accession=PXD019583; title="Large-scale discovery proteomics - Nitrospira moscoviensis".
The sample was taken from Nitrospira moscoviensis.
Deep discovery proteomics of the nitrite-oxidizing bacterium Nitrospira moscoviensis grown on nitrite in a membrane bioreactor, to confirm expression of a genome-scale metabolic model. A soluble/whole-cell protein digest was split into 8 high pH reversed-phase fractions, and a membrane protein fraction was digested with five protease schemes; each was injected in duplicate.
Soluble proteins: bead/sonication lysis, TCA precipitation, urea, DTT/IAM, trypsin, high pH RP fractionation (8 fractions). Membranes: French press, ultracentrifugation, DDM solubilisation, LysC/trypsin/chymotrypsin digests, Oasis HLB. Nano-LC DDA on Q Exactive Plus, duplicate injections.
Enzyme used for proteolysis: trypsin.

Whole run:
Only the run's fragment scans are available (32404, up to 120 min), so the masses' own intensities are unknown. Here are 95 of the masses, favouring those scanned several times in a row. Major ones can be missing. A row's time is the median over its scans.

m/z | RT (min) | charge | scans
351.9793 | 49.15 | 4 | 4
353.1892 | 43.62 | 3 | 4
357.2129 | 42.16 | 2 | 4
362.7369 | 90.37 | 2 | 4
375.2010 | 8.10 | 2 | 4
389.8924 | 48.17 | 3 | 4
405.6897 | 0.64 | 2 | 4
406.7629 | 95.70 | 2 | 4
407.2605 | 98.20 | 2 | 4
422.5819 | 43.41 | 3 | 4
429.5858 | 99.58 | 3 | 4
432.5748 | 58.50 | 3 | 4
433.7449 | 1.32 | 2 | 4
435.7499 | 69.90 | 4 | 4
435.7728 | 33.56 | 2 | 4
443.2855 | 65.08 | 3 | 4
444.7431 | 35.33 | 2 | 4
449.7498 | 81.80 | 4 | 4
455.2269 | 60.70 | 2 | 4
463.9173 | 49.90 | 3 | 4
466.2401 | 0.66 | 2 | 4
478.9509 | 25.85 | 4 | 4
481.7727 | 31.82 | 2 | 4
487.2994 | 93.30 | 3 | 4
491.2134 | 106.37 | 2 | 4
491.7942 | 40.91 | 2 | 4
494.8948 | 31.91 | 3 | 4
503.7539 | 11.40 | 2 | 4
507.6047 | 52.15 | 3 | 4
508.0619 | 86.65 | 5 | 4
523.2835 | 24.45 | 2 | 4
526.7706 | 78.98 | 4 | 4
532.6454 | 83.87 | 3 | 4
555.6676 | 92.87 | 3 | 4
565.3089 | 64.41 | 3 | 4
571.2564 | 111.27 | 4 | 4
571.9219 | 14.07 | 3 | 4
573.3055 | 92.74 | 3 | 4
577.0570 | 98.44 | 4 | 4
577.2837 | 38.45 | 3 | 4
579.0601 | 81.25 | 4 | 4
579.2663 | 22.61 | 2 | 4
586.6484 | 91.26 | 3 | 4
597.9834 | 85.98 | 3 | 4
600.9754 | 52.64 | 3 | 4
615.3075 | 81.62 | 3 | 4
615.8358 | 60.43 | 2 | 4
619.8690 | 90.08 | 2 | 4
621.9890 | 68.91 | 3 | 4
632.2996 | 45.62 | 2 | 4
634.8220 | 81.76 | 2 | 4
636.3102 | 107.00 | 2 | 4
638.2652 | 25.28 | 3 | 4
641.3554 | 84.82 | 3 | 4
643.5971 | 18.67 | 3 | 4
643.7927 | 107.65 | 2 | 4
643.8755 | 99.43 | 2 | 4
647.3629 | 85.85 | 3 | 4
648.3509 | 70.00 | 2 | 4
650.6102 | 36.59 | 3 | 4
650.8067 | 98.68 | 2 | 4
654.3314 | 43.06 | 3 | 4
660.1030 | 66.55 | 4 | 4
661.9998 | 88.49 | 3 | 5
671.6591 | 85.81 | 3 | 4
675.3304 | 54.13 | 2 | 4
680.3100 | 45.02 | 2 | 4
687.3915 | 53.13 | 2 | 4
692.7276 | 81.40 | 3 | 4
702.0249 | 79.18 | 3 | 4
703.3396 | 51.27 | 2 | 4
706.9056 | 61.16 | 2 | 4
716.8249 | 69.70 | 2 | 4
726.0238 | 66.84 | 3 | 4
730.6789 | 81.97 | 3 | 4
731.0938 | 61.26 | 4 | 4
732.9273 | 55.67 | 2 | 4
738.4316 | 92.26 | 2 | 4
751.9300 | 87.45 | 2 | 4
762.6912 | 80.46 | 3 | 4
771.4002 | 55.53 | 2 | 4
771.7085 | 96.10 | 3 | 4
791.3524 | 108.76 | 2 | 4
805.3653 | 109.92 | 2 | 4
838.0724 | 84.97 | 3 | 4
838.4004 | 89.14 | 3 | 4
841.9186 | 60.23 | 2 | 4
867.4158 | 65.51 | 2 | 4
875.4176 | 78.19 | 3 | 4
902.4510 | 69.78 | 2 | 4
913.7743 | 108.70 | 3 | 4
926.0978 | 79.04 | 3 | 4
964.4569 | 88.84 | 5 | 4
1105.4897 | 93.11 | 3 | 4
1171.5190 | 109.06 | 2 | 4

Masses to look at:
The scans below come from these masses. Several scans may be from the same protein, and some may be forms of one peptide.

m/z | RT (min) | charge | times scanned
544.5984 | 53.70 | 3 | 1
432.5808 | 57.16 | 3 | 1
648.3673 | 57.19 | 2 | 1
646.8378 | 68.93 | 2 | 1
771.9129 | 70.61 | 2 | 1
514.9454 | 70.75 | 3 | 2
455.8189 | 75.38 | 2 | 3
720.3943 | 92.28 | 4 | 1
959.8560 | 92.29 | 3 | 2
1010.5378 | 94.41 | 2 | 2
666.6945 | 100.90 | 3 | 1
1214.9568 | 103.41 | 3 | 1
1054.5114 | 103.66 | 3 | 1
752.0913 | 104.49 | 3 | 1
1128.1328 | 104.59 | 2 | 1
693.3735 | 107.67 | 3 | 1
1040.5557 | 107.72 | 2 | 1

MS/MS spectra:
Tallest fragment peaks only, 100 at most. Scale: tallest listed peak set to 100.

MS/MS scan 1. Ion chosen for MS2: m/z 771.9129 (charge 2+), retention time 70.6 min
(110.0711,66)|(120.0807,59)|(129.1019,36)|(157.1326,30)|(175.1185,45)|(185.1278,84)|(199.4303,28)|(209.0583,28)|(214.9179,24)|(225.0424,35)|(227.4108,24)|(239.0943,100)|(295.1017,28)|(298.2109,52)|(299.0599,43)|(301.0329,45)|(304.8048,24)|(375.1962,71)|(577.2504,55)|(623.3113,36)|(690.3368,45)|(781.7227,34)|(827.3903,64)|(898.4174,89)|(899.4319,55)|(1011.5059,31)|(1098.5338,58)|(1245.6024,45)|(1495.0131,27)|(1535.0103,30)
Fragment annotation:
| m/z | ion |
|---|---|
| 175.12 | y1 |
| 375.20 | y3 |
| 577.25 | y5 |
| 690.34 | y6 |
| 827.39 | y7 |
| 898.42 | y8 |
| 1011.51 | y9 |
| 1098.53 | y10 |
| 1245.60 | y11 |
| 623.31 | y11^2 |
| 185.13 | b2 |
| 298.21 | b3 |
| 157.13 | a2 |
| 110.07 | Imm-H |
| 120.08 | Imm-F |
Leading candidate: LAIFSIAHLSDAER
ID confidence: 99%

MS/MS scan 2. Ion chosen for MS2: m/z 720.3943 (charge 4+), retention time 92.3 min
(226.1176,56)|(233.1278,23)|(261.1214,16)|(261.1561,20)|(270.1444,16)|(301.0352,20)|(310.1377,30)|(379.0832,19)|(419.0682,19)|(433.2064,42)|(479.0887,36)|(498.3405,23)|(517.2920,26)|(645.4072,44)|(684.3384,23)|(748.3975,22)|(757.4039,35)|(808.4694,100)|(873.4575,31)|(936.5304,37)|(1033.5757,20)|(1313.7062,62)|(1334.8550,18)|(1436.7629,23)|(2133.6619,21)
Fragment annotation:
| m/z | ion |
|---|---|
| 498.34 | y4 |
| 645.41 | y5 |
| 808.47 | y6 |
| 936.53 | y7 |
| 1033.58 | y8 |
| 517.29 | y8^2 |
| 261.12 | b2 |
| 433.21 | b4 |
| 1436.76 | b14 |
| 873.46 | b17^2 |
| 233.13 | a2 |
| 226.12 | int PQ |
| 261.16 | int FL |
| 270.14 | int PAT |
| 310.14 | int PPD |
Leading candidate: YPATPVSPASRPVLPPDVPQYFLPLR as its M+1 isotope
ID confidence: 90%

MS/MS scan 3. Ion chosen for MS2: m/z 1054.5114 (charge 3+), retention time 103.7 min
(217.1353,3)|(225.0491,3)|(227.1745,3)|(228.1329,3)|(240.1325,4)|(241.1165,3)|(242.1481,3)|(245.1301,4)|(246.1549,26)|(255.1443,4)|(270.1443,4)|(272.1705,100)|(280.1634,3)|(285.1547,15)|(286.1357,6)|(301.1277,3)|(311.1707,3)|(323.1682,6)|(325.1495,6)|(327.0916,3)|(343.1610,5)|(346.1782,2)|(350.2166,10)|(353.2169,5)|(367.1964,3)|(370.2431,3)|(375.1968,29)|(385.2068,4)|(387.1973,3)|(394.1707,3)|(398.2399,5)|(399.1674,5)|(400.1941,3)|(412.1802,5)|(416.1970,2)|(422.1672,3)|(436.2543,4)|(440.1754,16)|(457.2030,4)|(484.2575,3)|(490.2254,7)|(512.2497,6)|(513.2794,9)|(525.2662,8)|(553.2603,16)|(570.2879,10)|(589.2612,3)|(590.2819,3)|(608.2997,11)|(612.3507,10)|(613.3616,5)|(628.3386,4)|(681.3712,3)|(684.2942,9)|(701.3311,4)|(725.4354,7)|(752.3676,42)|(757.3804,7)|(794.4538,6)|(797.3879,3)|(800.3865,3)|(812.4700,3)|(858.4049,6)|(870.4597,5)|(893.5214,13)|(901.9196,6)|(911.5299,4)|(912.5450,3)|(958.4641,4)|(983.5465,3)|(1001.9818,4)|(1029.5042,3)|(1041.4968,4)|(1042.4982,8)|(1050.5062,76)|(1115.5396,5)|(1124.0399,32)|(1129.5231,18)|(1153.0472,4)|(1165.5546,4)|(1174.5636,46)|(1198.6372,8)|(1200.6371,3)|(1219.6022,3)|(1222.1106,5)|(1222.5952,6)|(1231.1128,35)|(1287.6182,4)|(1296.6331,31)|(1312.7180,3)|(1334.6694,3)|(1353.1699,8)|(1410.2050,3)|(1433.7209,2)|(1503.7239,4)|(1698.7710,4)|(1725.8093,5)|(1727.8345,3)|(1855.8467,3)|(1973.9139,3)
Fragment annotation:
| m/z | ion |
|---|---|
| 246.15 | y2 |
| 375.20 | y3 |
| 490.23 | y4 |
| 1129.52 | y9 |
| 1503.72 | y12 |
| 752.37 | y12^2 |
| 858.40 | y14^2 |
| 901.92 | y15^2 |
| 958.46 | y16^2 |
| 1001.98 | y17^2 |
| 1050.51 | y18^2 |
| 1124.04 | y19^2 |
| 1174.56 | y20^2 |
| 1231.11 | y21^2 |
| 1296.63 | y22^2 |
| 1353.17 | y23^2 |
| 1410.21 | y24^2 |
| 286.14 | b3 |
| 343.16 | b4 |
| 457.20 | b5 |
| 570.29 | b6 |
| 701.33 | b7 |
| 301.13 | y5-H2O^2 |
| 1698.77 | y14-NH3 |
| 1041.50 | y18-H2O^2 |
| 1115.54 | y19-NH3^2 |
| 1165.55 | y20-H2O^2 |
| 1222.11 | y21-H2O^2 |
| 1222.60 | y21-NH3^2 |
| 1287.62 | y22-H2O^2 |
| 325.15 | b4-H2O |
| 440.18 | b5-NH3 |
| 553.26 | b6-NH3 |
| 684.29 | b7-NH3 |
| 797.39 | b8-NH3 |
| 217.14 | int LM-CO |
| 228.13 | int NL |
| 245.13 | int LM |
| 285.15 | int LGN |
| 346.18 | int MLT |
| 385.21 | int PSLS |
| 398.24 | int LGNL |
| 416.20 | int GNLM |
Leading candidate: GDLGNLMLTFPSLSPDAFRPWINEDEAR
ID confidence: 99%

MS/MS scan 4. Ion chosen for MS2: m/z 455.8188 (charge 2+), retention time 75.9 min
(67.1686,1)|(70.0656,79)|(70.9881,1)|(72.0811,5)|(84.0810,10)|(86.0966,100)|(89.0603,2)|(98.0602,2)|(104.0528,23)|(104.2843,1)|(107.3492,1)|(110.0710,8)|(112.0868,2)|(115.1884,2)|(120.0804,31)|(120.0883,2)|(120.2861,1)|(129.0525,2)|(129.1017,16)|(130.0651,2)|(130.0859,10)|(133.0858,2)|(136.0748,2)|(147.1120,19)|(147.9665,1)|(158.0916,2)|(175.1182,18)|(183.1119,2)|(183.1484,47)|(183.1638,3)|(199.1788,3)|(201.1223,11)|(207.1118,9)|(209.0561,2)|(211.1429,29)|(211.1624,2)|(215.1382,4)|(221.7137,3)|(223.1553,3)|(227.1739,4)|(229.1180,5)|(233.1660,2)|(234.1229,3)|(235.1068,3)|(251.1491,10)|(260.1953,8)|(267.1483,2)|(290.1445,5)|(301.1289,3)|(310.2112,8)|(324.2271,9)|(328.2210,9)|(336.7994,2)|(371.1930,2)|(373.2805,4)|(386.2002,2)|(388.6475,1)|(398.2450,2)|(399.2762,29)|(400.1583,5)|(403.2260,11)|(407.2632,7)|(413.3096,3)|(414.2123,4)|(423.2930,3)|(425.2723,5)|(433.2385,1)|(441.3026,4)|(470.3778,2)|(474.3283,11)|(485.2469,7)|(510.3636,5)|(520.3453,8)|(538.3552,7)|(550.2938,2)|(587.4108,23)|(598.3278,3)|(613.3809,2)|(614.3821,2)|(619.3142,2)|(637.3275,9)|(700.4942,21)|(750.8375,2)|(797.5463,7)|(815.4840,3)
Fragment annotation:
| m/z | ion |
|---|---|
| 147.11 | y1 |
| 260.20 | y2 |
| 373.28 | y3 |
| 474.33 | y4 |
| 587.41 | y5 |
| 700.49 | y6 |
| 797.55 | y7 |
| 399.28 | y7^2 |
| 211.14 | b2 |
| 324.23 | b3 |
| 538.36 | b5 |
| 129.10 | y1-H2O |
| 130.09 | y1-NH3 |
| 520.35 | b5-H2O |
| 183.15 | a2 |
| 510.36 | a5 |
| 199.18 | int LL-CO |
| 215.14 | int LT |
| 227.17 | int LL |
| 310.21 | int LLT-H2O |
| 328.22 | int LLT |
| 425.27 | int PLLT |
| 441.30 | int LLTL |
| 70.07 | Imm-P |
| 84.08 | Imm-K-NH3 |
| 86.10 | Imm-L/I |
Leading candidate: LPLLTLLK
ID confidence: 99%

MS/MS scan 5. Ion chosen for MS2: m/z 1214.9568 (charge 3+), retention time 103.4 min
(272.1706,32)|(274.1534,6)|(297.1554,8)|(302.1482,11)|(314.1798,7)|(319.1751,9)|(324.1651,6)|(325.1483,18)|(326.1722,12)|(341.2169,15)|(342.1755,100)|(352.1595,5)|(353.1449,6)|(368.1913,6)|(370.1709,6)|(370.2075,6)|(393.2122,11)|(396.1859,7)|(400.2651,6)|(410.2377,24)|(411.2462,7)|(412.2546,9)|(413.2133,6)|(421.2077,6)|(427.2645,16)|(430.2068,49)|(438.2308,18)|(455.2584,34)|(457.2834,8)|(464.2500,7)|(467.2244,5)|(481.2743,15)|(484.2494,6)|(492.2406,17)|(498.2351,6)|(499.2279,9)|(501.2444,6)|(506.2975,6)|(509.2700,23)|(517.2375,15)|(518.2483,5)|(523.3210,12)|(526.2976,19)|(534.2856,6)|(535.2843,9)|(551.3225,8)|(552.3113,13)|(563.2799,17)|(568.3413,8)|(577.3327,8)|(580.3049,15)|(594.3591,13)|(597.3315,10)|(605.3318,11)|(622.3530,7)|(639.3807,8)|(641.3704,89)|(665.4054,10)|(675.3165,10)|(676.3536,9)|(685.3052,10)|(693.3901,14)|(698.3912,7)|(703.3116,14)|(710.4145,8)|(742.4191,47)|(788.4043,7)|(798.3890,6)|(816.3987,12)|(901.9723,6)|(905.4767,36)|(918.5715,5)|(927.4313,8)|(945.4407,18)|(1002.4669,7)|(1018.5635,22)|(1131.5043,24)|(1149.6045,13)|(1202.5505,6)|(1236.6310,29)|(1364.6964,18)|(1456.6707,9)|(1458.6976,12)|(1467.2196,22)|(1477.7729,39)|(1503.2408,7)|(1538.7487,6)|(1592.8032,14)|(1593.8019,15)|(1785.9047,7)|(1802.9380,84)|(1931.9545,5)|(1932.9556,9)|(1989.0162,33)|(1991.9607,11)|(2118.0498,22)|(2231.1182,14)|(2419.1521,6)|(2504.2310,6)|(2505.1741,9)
Fragment annotation:
| m/z | ion |
|---|---|
| 272.17 | y2 |
| 400.27 | y3 |
| 457.28 | y4 |
| 641.37 | y6 |
| 742.42 | y7 |
| 905.48 | y8 |
| 1018.56 | y9 |
| 1149.60 | y10 |
| 1236.63 | y11 |
| 1364.70 | y12 |
| 1477.77 | y13 |
| 1592.80 | y14 |
| 1802.94 | y16 |
| 901.97 | y16^2 |
| 1931.95 | y17 |
| 1989.02 | y18 |
| 2118.05 | y19 |
| 2231.12 | y20 |
| 2504.23 | y22 |
| 1467.22 | y26^2 |
| 342.18 | b3 |
| 455.26 | b4 |
| 568.34 | b5 |
| 639.38 | b6 |
| 710.41 | b7 |
| 1785.90 | y16-NH3 |
| 1458.70 | y26-NH3^2 |
| 324.17 | b3-H2O |
| 325.15 | b3-NH3 |
| 438.23 | b4-NH3 |
| 551.32 | b5-NH3 |
| 622.35 | b6-NH3 |
| 693.39 | b7-NH3 |
| 314.18 | a3 |
| 427.26 | a4 |
| 297.16 | int AAPG |
| 302.15 | int PGF |
| 326.17 | int PLD |
| 341.22 | int NLL |
| 370.21 | int PSGK |
| 412.25 | int NLLA |
| 430.21 | int PGFQ |
| 517.24 | int PGFQS |
| 703.31 | int PGFQSW |
| 1593.80 | y14 iso1 |
| 1932.96 | y17 iso1 |
Leading candidate: LNNLLAAPGFQSWLEGEPLDIQSMLYTPSGKPR
ID confidence: 99%

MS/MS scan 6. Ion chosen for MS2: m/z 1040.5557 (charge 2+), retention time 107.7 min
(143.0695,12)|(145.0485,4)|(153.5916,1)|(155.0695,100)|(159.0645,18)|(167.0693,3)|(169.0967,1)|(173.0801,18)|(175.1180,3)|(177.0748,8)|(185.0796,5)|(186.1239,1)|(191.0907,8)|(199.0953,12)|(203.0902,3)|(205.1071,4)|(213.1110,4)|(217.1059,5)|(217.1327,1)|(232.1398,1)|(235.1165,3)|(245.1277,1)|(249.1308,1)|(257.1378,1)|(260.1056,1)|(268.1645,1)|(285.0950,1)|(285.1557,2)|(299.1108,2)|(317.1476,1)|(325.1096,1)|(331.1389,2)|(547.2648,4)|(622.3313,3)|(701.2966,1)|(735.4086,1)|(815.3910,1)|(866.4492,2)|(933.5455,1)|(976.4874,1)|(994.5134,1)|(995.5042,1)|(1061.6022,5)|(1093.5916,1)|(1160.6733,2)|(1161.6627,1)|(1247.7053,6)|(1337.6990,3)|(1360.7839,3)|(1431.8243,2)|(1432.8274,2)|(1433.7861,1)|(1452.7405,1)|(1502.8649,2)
Fragment annotation:
| m/z | ion |
|---|---|
| 175.12 | y1 |
| 232.14 | y2 |
| 933.55 | y9 |
| 1061.60 | y11 |
| 1160.67 | y12 |
| 1247.71 | y13 |
| 1360.78 | y14 |
| 1431.82 | y15 |
| 1502.86 | y16 |
| 317.15 | b3 |
| 701.30 | b7-NH3 |
| 1432.83 | y15 iso1 |
Leading candidate: TSQMQAAISVGASILGAFLGR as its M+2 isotope
ID confidence: 90%

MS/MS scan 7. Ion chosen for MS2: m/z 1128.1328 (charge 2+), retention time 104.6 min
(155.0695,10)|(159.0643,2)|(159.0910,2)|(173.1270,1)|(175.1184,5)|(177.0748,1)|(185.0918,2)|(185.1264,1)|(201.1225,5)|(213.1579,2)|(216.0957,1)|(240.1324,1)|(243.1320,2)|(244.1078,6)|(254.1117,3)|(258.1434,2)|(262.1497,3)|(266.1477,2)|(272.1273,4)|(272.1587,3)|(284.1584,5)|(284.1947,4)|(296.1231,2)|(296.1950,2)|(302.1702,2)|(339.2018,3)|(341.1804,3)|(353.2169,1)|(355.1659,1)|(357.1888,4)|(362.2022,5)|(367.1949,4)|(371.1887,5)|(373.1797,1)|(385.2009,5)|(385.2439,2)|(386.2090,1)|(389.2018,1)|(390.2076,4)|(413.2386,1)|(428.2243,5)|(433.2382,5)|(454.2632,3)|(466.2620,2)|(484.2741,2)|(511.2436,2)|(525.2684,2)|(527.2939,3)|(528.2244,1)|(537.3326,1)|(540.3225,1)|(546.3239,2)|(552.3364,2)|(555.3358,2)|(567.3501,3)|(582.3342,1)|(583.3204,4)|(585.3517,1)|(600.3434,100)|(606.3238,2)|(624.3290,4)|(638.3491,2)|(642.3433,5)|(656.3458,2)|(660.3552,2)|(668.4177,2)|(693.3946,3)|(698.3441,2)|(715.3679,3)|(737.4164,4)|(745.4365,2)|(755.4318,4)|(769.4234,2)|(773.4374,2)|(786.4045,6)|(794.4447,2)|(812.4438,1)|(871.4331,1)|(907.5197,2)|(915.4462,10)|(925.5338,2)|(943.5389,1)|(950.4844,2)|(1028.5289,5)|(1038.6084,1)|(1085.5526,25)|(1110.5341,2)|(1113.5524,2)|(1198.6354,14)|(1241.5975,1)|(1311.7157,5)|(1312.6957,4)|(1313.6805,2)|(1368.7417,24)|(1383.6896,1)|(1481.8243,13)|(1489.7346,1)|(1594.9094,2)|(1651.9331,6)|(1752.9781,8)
Fragment annotation:
| m/z | ion |
|---|---|
| 175.12 | y1 |
| 262.15 | y2 |
| 390.21 | y3 |
| 600.34 | y5 |
| 715.37 | y6 |
| 786.40 | y7 |
| 915.45 | y8 |
| 1028.53 | y9 |
| 1085.55 | y10 |
| 1198.64 | y11 |
| 1311.72 | y12 |
| 1368.74 | y13 |
| 1481.82 | y14 |
| 1594.91 | y15 |
| 1651.93 | y16 |
| 1752.98 | y17 |
| 201.12 | b2 |
| 302.17 | b3 |
| 660.36 | b7 |
| 773.44 | b8 |
| 943.54 | b10 |
| 373.18 | y3-NH3 |
| 582.33 | y5-H2O |
| 583.32 | y5-NH3 |
| 698.34 | y6-NH3 |
| 284.16 | b3-H2O |
| 484.27 | b5-H2O |
| 642.34 | b7-H2O |
| 755.43 | b8-H2O |
| 925.53 | b10-H2O |
| 1038.61 | b11-H2O |
| 173.13 | a2 |
| 745.44 | a8 |
| 216.10 | int QS |
| 240.13 | int VTG-H2O |
| 243.13 | int IE |
| 258.14 | int VTG |
| 272.16 | int TGL |
| 284.19 | int GLL |
| 339.20 | int PIQ |
| 371.19 | int GIEA |
| 385.24 | int TGLL |
| 389.20 | int STTV |
| 413.24 | int LGIE |
Leading candidate: ISTTVTGLLGLLGIEADPIQSR as its M+1 isotope
ID confidence: 99%

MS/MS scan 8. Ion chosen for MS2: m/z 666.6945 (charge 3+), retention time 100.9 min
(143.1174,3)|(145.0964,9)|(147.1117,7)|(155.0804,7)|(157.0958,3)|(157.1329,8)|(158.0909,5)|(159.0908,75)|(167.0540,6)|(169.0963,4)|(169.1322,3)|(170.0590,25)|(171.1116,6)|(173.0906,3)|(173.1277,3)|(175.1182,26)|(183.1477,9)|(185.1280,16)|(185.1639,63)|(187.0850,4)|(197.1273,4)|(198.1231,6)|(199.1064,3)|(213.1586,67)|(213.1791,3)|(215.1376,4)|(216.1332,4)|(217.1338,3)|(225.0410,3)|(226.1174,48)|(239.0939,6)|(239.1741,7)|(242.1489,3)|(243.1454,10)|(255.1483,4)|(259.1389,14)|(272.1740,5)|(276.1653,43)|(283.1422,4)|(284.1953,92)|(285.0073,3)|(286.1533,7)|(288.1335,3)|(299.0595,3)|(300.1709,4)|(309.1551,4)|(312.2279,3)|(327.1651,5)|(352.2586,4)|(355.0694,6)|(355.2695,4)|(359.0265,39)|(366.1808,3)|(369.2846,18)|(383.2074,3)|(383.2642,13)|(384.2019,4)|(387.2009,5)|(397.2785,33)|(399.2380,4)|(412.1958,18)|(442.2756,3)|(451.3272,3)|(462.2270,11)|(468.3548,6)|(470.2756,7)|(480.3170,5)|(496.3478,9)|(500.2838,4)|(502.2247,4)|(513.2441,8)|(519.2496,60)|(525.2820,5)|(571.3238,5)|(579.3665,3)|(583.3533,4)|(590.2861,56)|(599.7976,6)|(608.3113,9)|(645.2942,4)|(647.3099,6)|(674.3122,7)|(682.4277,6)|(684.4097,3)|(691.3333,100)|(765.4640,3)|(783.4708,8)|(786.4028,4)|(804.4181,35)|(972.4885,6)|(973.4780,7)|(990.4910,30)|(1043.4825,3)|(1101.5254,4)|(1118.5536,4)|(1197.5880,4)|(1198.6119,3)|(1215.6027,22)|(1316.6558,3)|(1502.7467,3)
Fragment annotation:
| m/z | ion |
|---|---|
| 175.12 | y1 |
| 276.17 | y2 |
| 462.23 | y4 |
| 519.25 | y5 |
| 590.29 | y6 |
| 691.33 | y7 |
| 804.42 | y8 |
| 990.49 | y9 |
| 1118.55 | y10 |
| 1215.60 | y11 |
| 608.31 | y11^2 |
| 1316.66 | y12 |
| 213.16 | b2 |
| 284.20 | b3 |
| 397.28 | b4 |
| 496.35 | b5 |
| 682.43 | b6 |
| 783.47 | b7 |
| 158.09 | y1-NH3 |
| 259.14 | y2-NH3 |
| 387.20 | y3-H2O |
| 502.22 | y5-NH3 |
| 674.31 | y7-NH3 |
| 786.40 | y8-H2O |
| 972.49 | y9-H2O |
| 973.48 | y9-NH3 |
| 1101.53 | y10-NH3 |
| 1197.59 | y11-H2O |
| 599.80 | y11-NH3^2 |
| 765.46 | b7-H2O |
| 185.16 | a2 |
| 369.28 | a4 |
| 468.35 | a5 |
| 143.12 | int VA-CO |
| 145.10 | int TA-CO |
| 155.08 | int TA-H2O |
| 157.13 | int AL-CO |
| 171.11 | int VA |
| 173.09 | int TA |
| 185.13 | int AL |
| 197.13 | int LT-H2O |
| 198.12 | int PQ-CO |
| 199.11 | int TP |
| 215.14 | int LT |
| 226.12 | int PQ |
| 272.17 | int WL-CO |
| 286.15 | int VW |
| 288.13 | int WT |
| 300.17 | int WL |
| 309.16 | int TPQ-H2O |
| 327.17 | int TPQ |
| 383.26 | int VALV |
| 399.24 | int LVW |
| 412.20 | int PQW |
| 470.28 | int ALVW |
| 500.28 | int LVWT |
| 513.24 | int WTPQ |
| 525.28 | int PQWL |
| 159.09 | Imm-W |
Leading candidate: LVALVWTPQWLTAGGETR
ID confidence: 99%

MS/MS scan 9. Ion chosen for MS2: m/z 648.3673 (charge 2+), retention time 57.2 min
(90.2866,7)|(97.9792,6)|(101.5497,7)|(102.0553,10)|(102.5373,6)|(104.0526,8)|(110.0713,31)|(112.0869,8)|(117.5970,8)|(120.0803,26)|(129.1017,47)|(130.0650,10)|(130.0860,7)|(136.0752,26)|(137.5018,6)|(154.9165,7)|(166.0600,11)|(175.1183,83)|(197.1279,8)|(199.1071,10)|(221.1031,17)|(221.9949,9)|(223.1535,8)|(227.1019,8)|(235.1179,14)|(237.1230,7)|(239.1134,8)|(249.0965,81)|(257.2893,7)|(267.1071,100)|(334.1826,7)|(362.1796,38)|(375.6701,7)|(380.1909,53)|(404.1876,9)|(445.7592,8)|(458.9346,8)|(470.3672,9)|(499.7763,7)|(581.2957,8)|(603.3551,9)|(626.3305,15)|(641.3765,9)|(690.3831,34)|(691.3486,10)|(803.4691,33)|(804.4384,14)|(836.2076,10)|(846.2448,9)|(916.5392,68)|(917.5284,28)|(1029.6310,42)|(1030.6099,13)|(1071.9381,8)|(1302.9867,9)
Fragment annotation:
| m/z | ion |
|---|---|
| 175.12 | y1 |
| 603.36 | y5 |
| 690.38 | y6 |
| 803.47 | y7 |
| 916.54 | y8 |
| 1029.63 | y9 |
| 267.11 | b2 |
| 380.19 | b3 |
| 249.10 | b2-H2O |
| 362.18 | b3-H2O |
| 102.06 | a1 |
| 239.11 | a2 |
| 110.07 | Imm-H |
| 112.09 | Imm-R-NH3 |
Leading candidate: EHILLSTVLDR
ID confidence: 99%

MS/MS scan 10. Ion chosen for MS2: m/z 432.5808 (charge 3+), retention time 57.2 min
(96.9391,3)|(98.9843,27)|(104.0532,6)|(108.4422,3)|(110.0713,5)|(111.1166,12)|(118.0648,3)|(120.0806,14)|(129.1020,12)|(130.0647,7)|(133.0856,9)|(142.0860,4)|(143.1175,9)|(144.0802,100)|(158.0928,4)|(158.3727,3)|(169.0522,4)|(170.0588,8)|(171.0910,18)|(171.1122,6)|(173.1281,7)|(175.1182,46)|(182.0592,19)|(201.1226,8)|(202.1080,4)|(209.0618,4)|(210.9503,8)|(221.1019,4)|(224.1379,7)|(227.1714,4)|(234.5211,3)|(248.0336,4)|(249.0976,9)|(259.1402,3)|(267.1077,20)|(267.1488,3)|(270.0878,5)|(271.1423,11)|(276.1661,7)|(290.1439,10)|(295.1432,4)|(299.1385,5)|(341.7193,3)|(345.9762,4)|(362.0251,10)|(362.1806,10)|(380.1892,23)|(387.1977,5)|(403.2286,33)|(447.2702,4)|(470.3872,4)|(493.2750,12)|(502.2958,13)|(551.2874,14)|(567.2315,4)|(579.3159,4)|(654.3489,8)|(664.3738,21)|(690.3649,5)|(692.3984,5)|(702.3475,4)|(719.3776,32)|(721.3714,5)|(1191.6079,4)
Same neutral mass as scan 9, at another charge and at about the same time. Shared peaks include scan 9's b2, b3 and y1.
Fragment annotation:
| m/z | ion |
|---|---|
| 175.12 | y1 |
| 290.14 | y2 |
| 403.23 | y3 |
| 502.30 | y4 |
| 267.11 | b2 |
| 380.19 | b3 |
| 493.28 | b4 |
| 158.09 | y1-NH3 |
| 249.10 | b2-H2O |
| 362.18 | b3-H2O |
| 110.07 | Imm-H |
Leading candidate: EHILLSTVLDR
ID confidence: 99%

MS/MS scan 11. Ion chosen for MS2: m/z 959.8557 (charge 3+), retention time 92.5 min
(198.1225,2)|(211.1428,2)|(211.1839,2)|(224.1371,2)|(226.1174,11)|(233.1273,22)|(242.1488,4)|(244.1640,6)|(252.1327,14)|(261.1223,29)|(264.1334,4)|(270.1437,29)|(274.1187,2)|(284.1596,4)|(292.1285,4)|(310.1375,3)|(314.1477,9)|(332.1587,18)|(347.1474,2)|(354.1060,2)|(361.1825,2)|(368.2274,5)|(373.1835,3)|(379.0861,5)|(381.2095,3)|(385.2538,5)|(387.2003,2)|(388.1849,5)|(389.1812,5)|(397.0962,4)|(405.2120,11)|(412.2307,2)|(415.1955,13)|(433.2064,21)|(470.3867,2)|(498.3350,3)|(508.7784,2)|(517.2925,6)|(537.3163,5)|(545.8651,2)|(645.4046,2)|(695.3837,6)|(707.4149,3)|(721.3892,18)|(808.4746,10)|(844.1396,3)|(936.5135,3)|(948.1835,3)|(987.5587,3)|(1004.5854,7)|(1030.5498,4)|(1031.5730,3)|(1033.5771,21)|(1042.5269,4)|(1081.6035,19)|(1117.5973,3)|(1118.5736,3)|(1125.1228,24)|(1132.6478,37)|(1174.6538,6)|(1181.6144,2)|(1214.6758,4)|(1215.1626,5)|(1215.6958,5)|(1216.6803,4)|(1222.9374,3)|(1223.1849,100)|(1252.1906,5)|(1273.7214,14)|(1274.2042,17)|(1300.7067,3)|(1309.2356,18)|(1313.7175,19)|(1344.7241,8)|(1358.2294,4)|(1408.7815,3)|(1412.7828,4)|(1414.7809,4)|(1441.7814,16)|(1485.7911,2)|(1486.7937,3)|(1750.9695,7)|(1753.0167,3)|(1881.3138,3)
Fragment annotation:
| m/z | ion |
|---|---|
| 385.25 | y3 |
| 498.34 | y4 |
| 645.40 | y5 |
| 808.47 | y6 |
| 936.51 | y7 |
| 1033.58 | y8 |
| 517.29 | y8^2 |
| 1132.65 | y9 |
| 1344.72 | y11 |
| 1441.78 | y12 |
| 721.39 | y12^2 |
| 1750.97 | y15 |
| 1081.60 | y19^2 |
| 1125.12 | y20^2 |
| 1174.65 | y21^2 |
| 1223.18 | y22^2 |
| 1309.24 | y24^2 |
| 261.12 | b2 |
| 332.16 | b3 |
| 433.21 | b4 |
| 368.23 | y3-NH3 |
| 508.78 | y8-NH3^2 |
| 1214.68 | y22-NH3^2 |
| 1300.71 | y24-NH3^2 |
| 314.15 | b3-H2O |
| 415.20 | b4-H2O |
| 1181.61 | b22-H2O^2 |
| 233.13 | a2 |
| 405.21 | a4 |
| 198.12 | int PQ-CO |
| 211.14 | int LP |
| 226.12 | int PQ |
| 252.13 | int PAT-H2O |
| 264.13 | int QY-CO |
| 270.14 | int PAT |
| 284.16 | int PVS |
| 292.13 | int QY |
| 310.14 | int PPD |
| 381.21 | int PVSP |
| 389.18 | int PQY |
| 412.23 | int PASR |
Leading candidate: YPATPVSPASRPVLPPDVPQYFLPLR
ID confidence: 99%

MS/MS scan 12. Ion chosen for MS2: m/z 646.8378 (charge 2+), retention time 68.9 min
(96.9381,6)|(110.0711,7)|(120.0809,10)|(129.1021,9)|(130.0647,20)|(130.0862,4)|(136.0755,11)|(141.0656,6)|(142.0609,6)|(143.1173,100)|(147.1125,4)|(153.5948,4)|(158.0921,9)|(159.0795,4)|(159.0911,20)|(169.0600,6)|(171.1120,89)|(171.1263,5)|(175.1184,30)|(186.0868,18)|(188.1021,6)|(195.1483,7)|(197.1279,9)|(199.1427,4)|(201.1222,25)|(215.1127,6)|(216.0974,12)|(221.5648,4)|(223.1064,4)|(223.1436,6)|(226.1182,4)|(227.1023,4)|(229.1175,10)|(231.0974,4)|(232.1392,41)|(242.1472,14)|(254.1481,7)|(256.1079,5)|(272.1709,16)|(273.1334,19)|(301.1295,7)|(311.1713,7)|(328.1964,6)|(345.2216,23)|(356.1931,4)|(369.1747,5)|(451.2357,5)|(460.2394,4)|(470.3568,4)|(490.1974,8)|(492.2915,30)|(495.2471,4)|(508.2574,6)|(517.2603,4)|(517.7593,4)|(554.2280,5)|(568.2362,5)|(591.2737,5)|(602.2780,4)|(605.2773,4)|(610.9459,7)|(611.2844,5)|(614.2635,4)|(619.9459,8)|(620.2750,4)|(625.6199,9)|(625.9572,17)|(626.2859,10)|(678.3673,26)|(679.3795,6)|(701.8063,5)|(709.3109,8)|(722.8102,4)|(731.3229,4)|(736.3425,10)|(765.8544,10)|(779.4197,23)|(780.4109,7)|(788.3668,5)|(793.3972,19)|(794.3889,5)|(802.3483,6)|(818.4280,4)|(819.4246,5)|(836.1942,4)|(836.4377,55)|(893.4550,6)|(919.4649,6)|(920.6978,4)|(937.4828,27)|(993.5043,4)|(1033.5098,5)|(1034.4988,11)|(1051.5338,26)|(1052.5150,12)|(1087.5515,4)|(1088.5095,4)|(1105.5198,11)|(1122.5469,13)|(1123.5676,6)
Fragment annotation:
| m/z | ion |
|---|---|
| 175.12 | y1 |
| 232.14 | y2 |
| 345.22 | y3 |
| 492.29 | y4 |
| 678.37 | y5 |
| 779.42 | y6 |
| 836.44 | y7 |
| 937.48 | y8 |
| 1051.53 | y9 |
| 1122.55 | y10 |
| 171.11 | b2 |
| 242.15 | b3 |
| 356.19 | b4 |
| 158.09 | y1-NH3 |
| 215.11 | y2-NH3 |
| 328.20 | y3-NH3 |
| 818.43 | y7-H2O |
| 919.46 | y8-H2O |
| 460.24 | y8-H2O^2 |
| 1033.51 | y9-H2O |
| 1034.50 | y9-NH3 |
| 517.26 | y9-H2O^2 |
| 517.76 | y9-NH3^2 |
| 143.12 | a2 |
| 186.09 | int AN |
| 188.10 | int NT-CO |
| 216.10 | int NT |
| 120.08 | Imm-F |
| 159.09 | Imm-W |
| 819.42 | y7-H2O iso1 |
Leading candidate: GLANTGTWFIGR
ID confidence: 99%

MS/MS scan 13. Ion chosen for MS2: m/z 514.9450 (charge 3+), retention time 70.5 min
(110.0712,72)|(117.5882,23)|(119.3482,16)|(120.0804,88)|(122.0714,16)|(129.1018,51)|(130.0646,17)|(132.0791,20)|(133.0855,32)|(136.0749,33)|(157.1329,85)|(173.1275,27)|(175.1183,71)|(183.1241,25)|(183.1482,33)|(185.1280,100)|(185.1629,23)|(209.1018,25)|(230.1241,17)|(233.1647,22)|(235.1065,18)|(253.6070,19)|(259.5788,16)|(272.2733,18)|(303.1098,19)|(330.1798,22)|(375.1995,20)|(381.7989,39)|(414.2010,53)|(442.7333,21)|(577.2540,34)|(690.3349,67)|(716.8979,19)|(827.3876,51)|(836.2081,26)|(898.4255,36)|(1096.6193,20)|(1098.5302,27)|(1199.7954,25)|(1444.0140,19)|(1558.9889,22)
Same neutral mass as scan 1, in a different charge state and at about the same time. Recurring here: that scan's b2, y1, y3, y5, y6, y7, y8 and y10.
Fragment annotation:
| m/z | ion |
|---|---|
| 175.12 | y1 |
| 375.20 | y3 |
| 577.25 | y5 |
| 690.33 | y6 |
| 827.39 | y7 |
| 414.20 | y7^2 |
| 898.43 | y8 |
| 1098.53 | y10 |
| 185.13 | b2 |
| 157.13 | a2 |
| 209.10 | int AH |
| 235.11 | int FS |
| 110.07 | Imm-H |
| 120.08 | Imm-F |
Leading candidate: LAIFSIAHLSDAER
ID confidence: 99%

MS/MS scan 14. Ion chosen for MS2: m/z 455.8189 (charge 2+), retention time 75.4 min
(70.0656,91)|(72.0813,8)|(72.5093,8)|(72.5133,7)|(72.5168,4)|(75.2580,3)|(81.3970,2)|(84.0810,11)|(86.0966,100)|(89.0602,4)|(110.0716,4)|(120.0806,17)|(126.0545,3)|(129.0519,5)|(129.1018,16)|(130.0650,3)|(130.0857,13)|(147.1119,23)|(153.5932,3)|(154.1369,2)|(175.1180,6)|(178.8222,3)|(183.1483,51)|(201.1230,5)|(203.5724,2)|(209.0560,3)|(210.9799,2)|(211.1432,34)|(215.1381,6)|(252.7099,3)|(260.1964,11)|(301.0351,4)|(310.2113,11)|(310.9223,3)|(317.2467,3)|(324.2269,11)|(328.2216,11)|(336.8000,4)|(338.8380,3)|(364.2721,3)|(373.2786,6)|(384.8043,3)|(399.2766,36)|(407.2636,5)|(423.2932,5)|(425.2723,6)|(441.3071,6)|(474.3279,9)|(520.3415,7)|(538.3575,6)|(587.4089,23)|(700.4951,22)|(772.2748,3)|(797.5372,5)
Same precursor as scan 4. The peaks in common include scan 4's y1, y2, y3, y4, y5, y6, y7 and y7^2.
Fragment annotation:
| m/z | ion |
|---|---|
| 147.11 | y1 |
| 260.20 | y2 |
| 373.28 | y3 |
| 474.33 | y4 |
| 587.41 | y5 |
| 700.50 | y6 |
| 797.54 | y7 |
| 399.28 | y7^2 |
| 211.14 | b2 |
| 324.23 | b3 |
| 538.36 | b5 |
| 129.10 | y1-H2O |
| 130.09 | y1-NH3 |
| 520.34 | b5-H2O |
| 183.15 | a2 |
| 215.14 | int LT |
| 310.21 | int LLT-H2O |
| 328.22 | int LLT |
| 425.27 | int PLLT |
| 441.31 | int LLTL |
| 70.07 | Imm-P |
| 84.08 | Imm-K-NH3 |
| 86.10 | Imm-L/I |
Leading candidate: LPLLTLLK
ID confidence: 99%

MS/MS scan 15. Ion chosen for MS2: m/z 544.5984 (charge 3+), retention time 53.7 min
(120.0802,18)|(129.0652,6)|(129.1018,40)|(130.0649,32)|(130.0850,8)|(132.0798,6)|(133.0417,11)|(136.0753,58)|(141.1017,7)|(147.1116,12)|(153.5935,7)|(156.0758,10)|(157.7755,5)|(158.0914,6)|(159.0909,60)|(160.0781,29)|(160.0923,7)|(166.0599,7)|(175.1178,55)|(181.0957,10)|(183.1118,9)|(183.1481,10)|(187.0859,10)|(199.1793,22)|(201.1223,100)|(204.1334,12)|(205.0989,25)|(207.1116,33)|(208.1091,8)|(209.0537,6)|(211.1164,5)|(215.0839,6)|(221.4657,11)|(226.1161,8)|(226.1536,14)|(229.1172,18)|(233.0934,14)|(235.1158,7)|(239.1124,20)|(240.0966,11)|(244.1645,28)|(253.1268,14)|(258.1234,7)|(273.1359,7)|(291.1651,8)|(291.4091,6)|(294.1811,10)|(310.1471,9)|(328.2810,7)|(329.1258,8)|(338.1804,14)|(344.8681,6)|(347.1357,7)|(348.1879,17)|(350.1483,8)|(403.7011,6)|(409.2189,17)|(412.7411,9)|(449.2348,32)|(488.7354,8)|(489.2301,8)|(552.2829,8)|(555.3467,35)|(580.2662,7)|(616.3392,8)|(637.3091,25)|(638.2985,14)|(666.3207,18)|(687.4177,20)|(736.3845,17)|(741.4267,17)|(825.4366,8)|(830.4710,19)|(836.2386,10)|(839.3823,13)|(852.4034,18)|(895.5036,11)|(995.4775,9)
Fragment annotation:
| m/z | ion |
|---|---|
| 147.11 | y1 |
| 204.13 | y2 |
| 291.17 | y3 |
| 348.19 | y4 |
| 449.23 | y5 |
| 580.27 | y6 |
| 637.31 | y7 |
| 995.48 | y10 |
| 229.12 | b2 |
| 736.38 | b7 |
| 129.10 | y1-H2O |
| 130.09 | y1-NH3 |
| 310.15 | y7-H2O^2 |
| 489.23 | y10-H2O^2 |
| 201.12 | a2 |
| 338.18 | int VTH |
| 347.14 | int GMTG |
| 409.22 | int VTHA |
| 133.04 | Imm-C(cam) |
Leading candidate: DLVTHAVC[Carbamidomethyl]VGMTGSGK
ID confidence: 99%

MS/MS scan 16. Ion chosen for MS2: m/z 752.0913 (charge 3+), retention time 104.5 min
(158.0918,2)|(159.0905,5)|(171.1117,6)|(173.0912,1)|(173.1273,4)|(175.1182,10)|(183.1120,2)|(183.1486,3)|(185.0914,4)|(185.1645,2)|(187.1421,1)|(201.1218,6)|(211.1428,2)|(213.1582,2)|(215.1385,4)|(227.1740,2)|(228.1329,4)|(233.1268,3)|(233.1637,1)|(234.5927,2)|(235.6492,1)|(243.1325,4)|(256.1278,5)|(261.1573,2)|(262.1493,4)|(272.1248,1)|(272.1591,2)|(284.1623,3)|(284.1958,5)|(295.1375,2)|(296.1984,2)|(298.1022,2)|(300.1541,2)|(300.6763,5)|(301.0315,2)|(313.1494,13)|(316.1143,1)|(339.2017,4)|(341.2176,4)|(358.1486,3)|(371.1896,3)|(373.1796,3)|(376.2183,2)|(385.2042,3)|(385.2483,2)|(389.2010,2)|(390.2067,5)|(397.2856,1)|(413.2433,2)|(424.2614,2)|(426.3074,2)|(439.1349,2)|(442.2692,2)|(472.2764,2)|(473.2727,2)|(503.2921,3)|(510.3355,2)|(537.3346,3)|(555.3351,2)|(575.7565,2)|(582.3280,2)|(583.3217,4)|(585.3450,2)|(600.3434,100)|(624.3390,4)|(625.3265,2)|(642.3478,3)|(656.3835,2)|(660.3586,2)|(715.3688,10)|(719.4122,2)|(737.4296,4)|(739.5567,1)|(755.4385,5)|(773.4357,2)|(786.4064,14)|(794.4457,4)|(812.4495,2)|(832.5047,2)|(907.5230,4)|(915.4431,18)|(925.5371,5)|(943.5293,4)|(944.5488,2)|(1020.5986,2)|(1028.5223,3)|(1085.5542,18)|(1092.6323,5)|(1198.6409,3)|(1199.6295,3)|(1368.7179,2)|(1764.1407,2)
Fragment annotation:
| m/z | ion |
|---|---|
| 175.12 | y1 |
| 262.15 | y2 |
| 390.21 | y3 |
| 503.29 | y4 |
| 600.34 | y5 |
| 300.68 | y5^2 |
| 715.37 | y6 |
| 786.41 | y7 |
| 915.44 | y8 |
| 1028.52 | y9 |
| 1085.55 | y10 |
| 1198.64 | y11 |
| 201.12 | b2 |
| 660.36 | b7 |
| 773.44 | b8 |
| 943.53 | b10 |
| 158.09 | y1-NH3 |
| 373.18 | y3-NH3 |
| 582.33 | y5-H2O |
| 583.32 | y5-NH3 |
| 183.11 | b2-H2O |
| 284.16 | b3-H2O |
| 385.20 | b4-H2O |
| 642.35 | b7-H2O |
| 925.54 | b10-H2O |
| 173.13 | a2 |
| 171.11 | int GL |
| 183.15 | int PI-CO |
| 211.14 | int PI |
| 215.14 | int IE-CO |
| 227.17 | int LL |
| 243.13 | int IE |
| 272.16 | int TGL |
| 284.20 | int GLL |
| 298.10 | int EAD-H2O |
| 300.15 | int GIE |
| 316.11 | int EAD |
| 339.20 | int PIQ |
| 341.22 | int GLLG |
| 371.19 | int GIEA |
| 389.20 | int STTV |
Leading candidate: ISTTVTGLLGLLGIEADPIQSR
ID confidence: 99%

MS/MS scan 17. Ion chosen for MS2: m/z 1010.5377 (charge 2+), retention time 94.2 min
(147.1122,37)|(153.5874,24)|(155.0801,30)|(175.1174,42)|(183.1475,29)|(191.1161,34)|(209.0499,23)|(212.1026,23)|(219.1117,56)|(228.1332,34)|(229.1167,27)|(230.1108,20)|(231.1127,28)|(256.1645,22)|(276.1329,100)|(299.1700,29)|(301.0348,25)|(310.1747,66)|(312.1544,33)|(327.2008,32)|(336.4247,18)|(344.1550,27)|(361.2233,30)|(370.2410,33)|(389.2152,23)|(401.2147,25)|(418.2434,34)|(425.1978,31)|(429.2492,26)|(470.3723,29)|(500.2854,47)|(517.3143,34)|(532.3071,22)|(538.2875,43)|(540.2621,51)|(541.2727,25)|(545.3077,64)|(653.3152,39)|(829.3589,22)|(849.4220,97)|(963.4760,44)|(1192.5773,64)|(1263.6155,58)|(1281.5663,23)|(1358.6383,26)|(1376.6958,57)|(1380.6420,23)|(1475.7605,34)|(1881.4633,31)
Fragment annotation:
| m/z | ion |
|---|---|
| 147.11 | y1 |
| 310.17 | y2 |
| 425.20 | y3 |
| 538.29 | y4 |
| 653.32 | y5 |
| 849.42 | y7 |
| 963.48 | y8 |
| 1192.58 | y10 |
| 1263.62 | y11 |
| 1376.70 | y12 |
| 1475.76 | y13 |
| 219.11 | b2 |
| 276.13 | b3 |
| 389.22 | b4 |
| 545.31 | b6 |
| 191.12 | a2 |
| 361.22 | a4 |
| 517.31 | a6 |
| 212.10 | int NP |
| 228.13 | int GLG |
| 229.12 | int DL |
| 230.11 | int TQ |
| 256.16 | int GVV |
| 312.15 | int PVD |
| 327.20 | int GLGV |
| 344.16 | int TQN |
| 540.26 | int PVDLD |
Leading candidate: AFGLGVVLATQNPVDLDYK
ID confidence: 99%

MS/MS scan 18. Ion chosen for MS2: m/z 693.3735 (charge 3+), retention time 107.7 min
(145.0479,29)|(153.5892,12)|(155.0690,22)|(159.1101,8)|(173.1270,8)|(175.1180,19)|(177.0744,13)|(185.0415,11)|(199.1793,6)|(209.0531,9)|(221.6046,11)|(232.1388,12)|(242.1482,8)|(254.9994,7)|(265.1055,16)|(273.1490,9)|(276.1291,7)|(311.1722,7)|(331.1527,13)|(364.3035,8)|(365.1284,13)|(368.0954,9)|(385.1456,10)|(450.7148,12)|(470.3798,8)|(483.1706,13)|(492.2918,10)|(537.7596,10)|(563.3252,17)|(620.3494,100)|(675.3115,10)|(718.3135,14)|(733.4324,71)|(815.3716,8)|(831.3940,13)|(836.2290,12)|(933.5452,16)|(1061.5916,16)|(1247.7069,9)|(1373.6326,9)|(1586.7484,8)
Fragment annotation:
| m/z | ion |
|---|---|
| 175.12 | y1 |
| 232.14 | y2 |
| 492.29 | y4 |
| 563.33 | y5 |
| 620.35 | y6 |
| 733.43 | y7 |
| 933.55 | y9 |
| 1061.59 | y11 |
| 1247.71 | y13 |
| 718.31 | b7 |
| 831.39 | b8 |
| 242.15 | int LGA |
Leading candidate: TSQMQAAISVGASILGAFLGR
ID confidence: 99%

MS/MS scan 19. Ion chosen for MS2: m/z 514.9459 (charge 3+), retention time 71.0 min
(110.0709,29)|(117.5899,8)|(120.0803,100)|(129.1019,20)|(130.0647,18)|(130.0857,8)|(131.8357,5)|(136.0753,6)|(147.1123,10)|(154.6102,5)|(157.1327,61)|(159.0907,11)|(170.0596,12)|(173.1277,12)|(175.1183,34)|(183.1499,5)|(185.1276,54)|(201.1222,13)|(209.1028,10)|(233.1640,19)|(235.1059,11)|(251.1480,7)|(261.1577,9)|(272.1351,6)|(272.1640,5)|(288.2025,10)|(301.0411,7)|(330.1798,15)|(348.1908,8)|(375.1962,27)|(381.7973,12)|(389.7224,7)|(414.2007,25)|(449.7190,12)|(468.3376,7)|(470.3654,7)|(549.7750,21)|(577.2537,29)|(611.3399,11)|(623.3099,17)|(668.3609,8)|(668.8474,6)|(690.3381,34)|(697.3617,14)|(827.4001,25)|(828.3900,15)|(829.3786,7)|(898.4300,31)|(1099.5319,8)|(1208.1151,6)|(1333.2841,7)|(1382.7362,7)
Same precursor as scan 13 and at about the same time. Shared peaks include scan 13's b2, y1, y3, y5, y6, y7, y7^2 and y8.
Fragment annotation:
| m/z | ion |
|---|---|
| 175.12 | y1 |
| 375.20 | y3 |
| 577.25 | y5 |
| 690.34 | y6 |
| 827.40 | y7 |
| 414.20 | y7^2 |
| 898.43 | y8 |
| 449.72 | y8^2 |
| 549.78 | y10^2 |
| 623.31 | y11^2 |
| 185.13 | b2 |
| 157.13 | a2 |
| 173.13 | int SI-CO |
| 201.12 | int SI |
| 209.10 | int AH |
| 233.16 | int IF-CO |
| 235.11 | int FS |
| 251.15 | int HL |
| 261.16 | int IF |
| 330.18 | int IFS-H2O |
| 348.19 | int IFS |
| 110.07 | Imm-H |
| 120.08 | Imm-F |
Leading candidate: LAIFSIAHLSDAER
ID confidence: 99%

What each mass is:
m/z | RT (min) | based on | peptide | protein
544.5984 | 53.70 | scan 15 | DLVTHAVC[Carbamidomethyl]VGMTGSGK | ATP-binding protein (A0A0K2G8N2)
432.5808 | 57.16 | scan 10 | EHILLSTVLDR | ATP-binding protein (A0A0K2G8N2)
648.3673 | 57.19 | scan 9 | EHILLSTVLDR | ATP-binding protein (A0A0K2G8N2)
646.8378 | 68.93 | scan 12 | GLANTGTWFIGR | ATP-binding protein (A0A0K2G8N2)
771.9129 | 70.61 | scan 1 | LAIFSIAHLSDAER | ATP-binding protein (A0A0K2G8N2)
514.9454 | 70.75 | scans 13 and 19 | LAIFSIAHLSDAER | ATP-binding protein (A0A0K2G8N2)
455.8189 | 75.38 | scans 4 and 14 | LPLLTLLK | ATP-binding protein (A0A0K2G8N2)
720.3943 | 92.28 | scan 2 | YPATPVSPASRPVLPPDVPQYFLPLR as its M+1 isotope | ATP-binding protein (A0A0K2G8N2)
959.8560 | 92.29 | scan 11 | YPATPVSPASRPVLPPDVPQYFLPLR | ATP-binding protein (A0A0K2G8N2)
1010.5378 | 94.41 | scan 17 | AFGLGVVLATQNPVDLDYK | ATP-binding protein (A0A0K2G8N2)
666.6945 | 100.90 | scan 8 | LVALVWTPQWLTAGGETR | ATP-binding protein (A0A0K2G8N2)
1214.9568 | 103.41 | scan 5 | LNNLLAAPGFQSWLEGEPLDIQSMLYTPSGKPR | ATP-binding protein (A0A0K2G8N2)
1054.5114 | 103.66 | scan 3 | GDLGNLMLTFPSLSPDAFRPWINEDEAR | ATP-binding protein (A0A0K2G8N2)
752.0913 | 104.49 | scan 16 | ISTTVTGLLGLLGIEADPIQSR | ATP-binding protein (A0A0K2G8N2)
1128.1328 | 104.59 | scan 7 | ISTTVTGLLGLLGIEADPIQSR as its M+1 isotope | ATP-binding protein (A0A0K2G8N2)
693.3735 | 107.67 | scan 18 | TSQMQAAISVGASILGAFLGR | ATP-binding protein (A0A0K2G8N2)
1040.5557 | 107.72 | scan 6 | TSQMQAAISVGASILGAFLGR as its M+2 isotope | ATP-binding protein (A0A0K2G8N2)

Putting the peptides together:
- Scans 1, 2, 3, 4, 5, 6, 7, 8, 9, 10, 11, 12, 13, 14, 15, 16, 17, 18 and 19: 12 peptides of ATP-binding protein (NITMOv2_0506, A0A0K2G8N2). These scans cover residues 50-65, 90-117, 194-226, 272-318, 365-372, 376-406, 508-533, 708-728 and 811-828 of its 832 residues.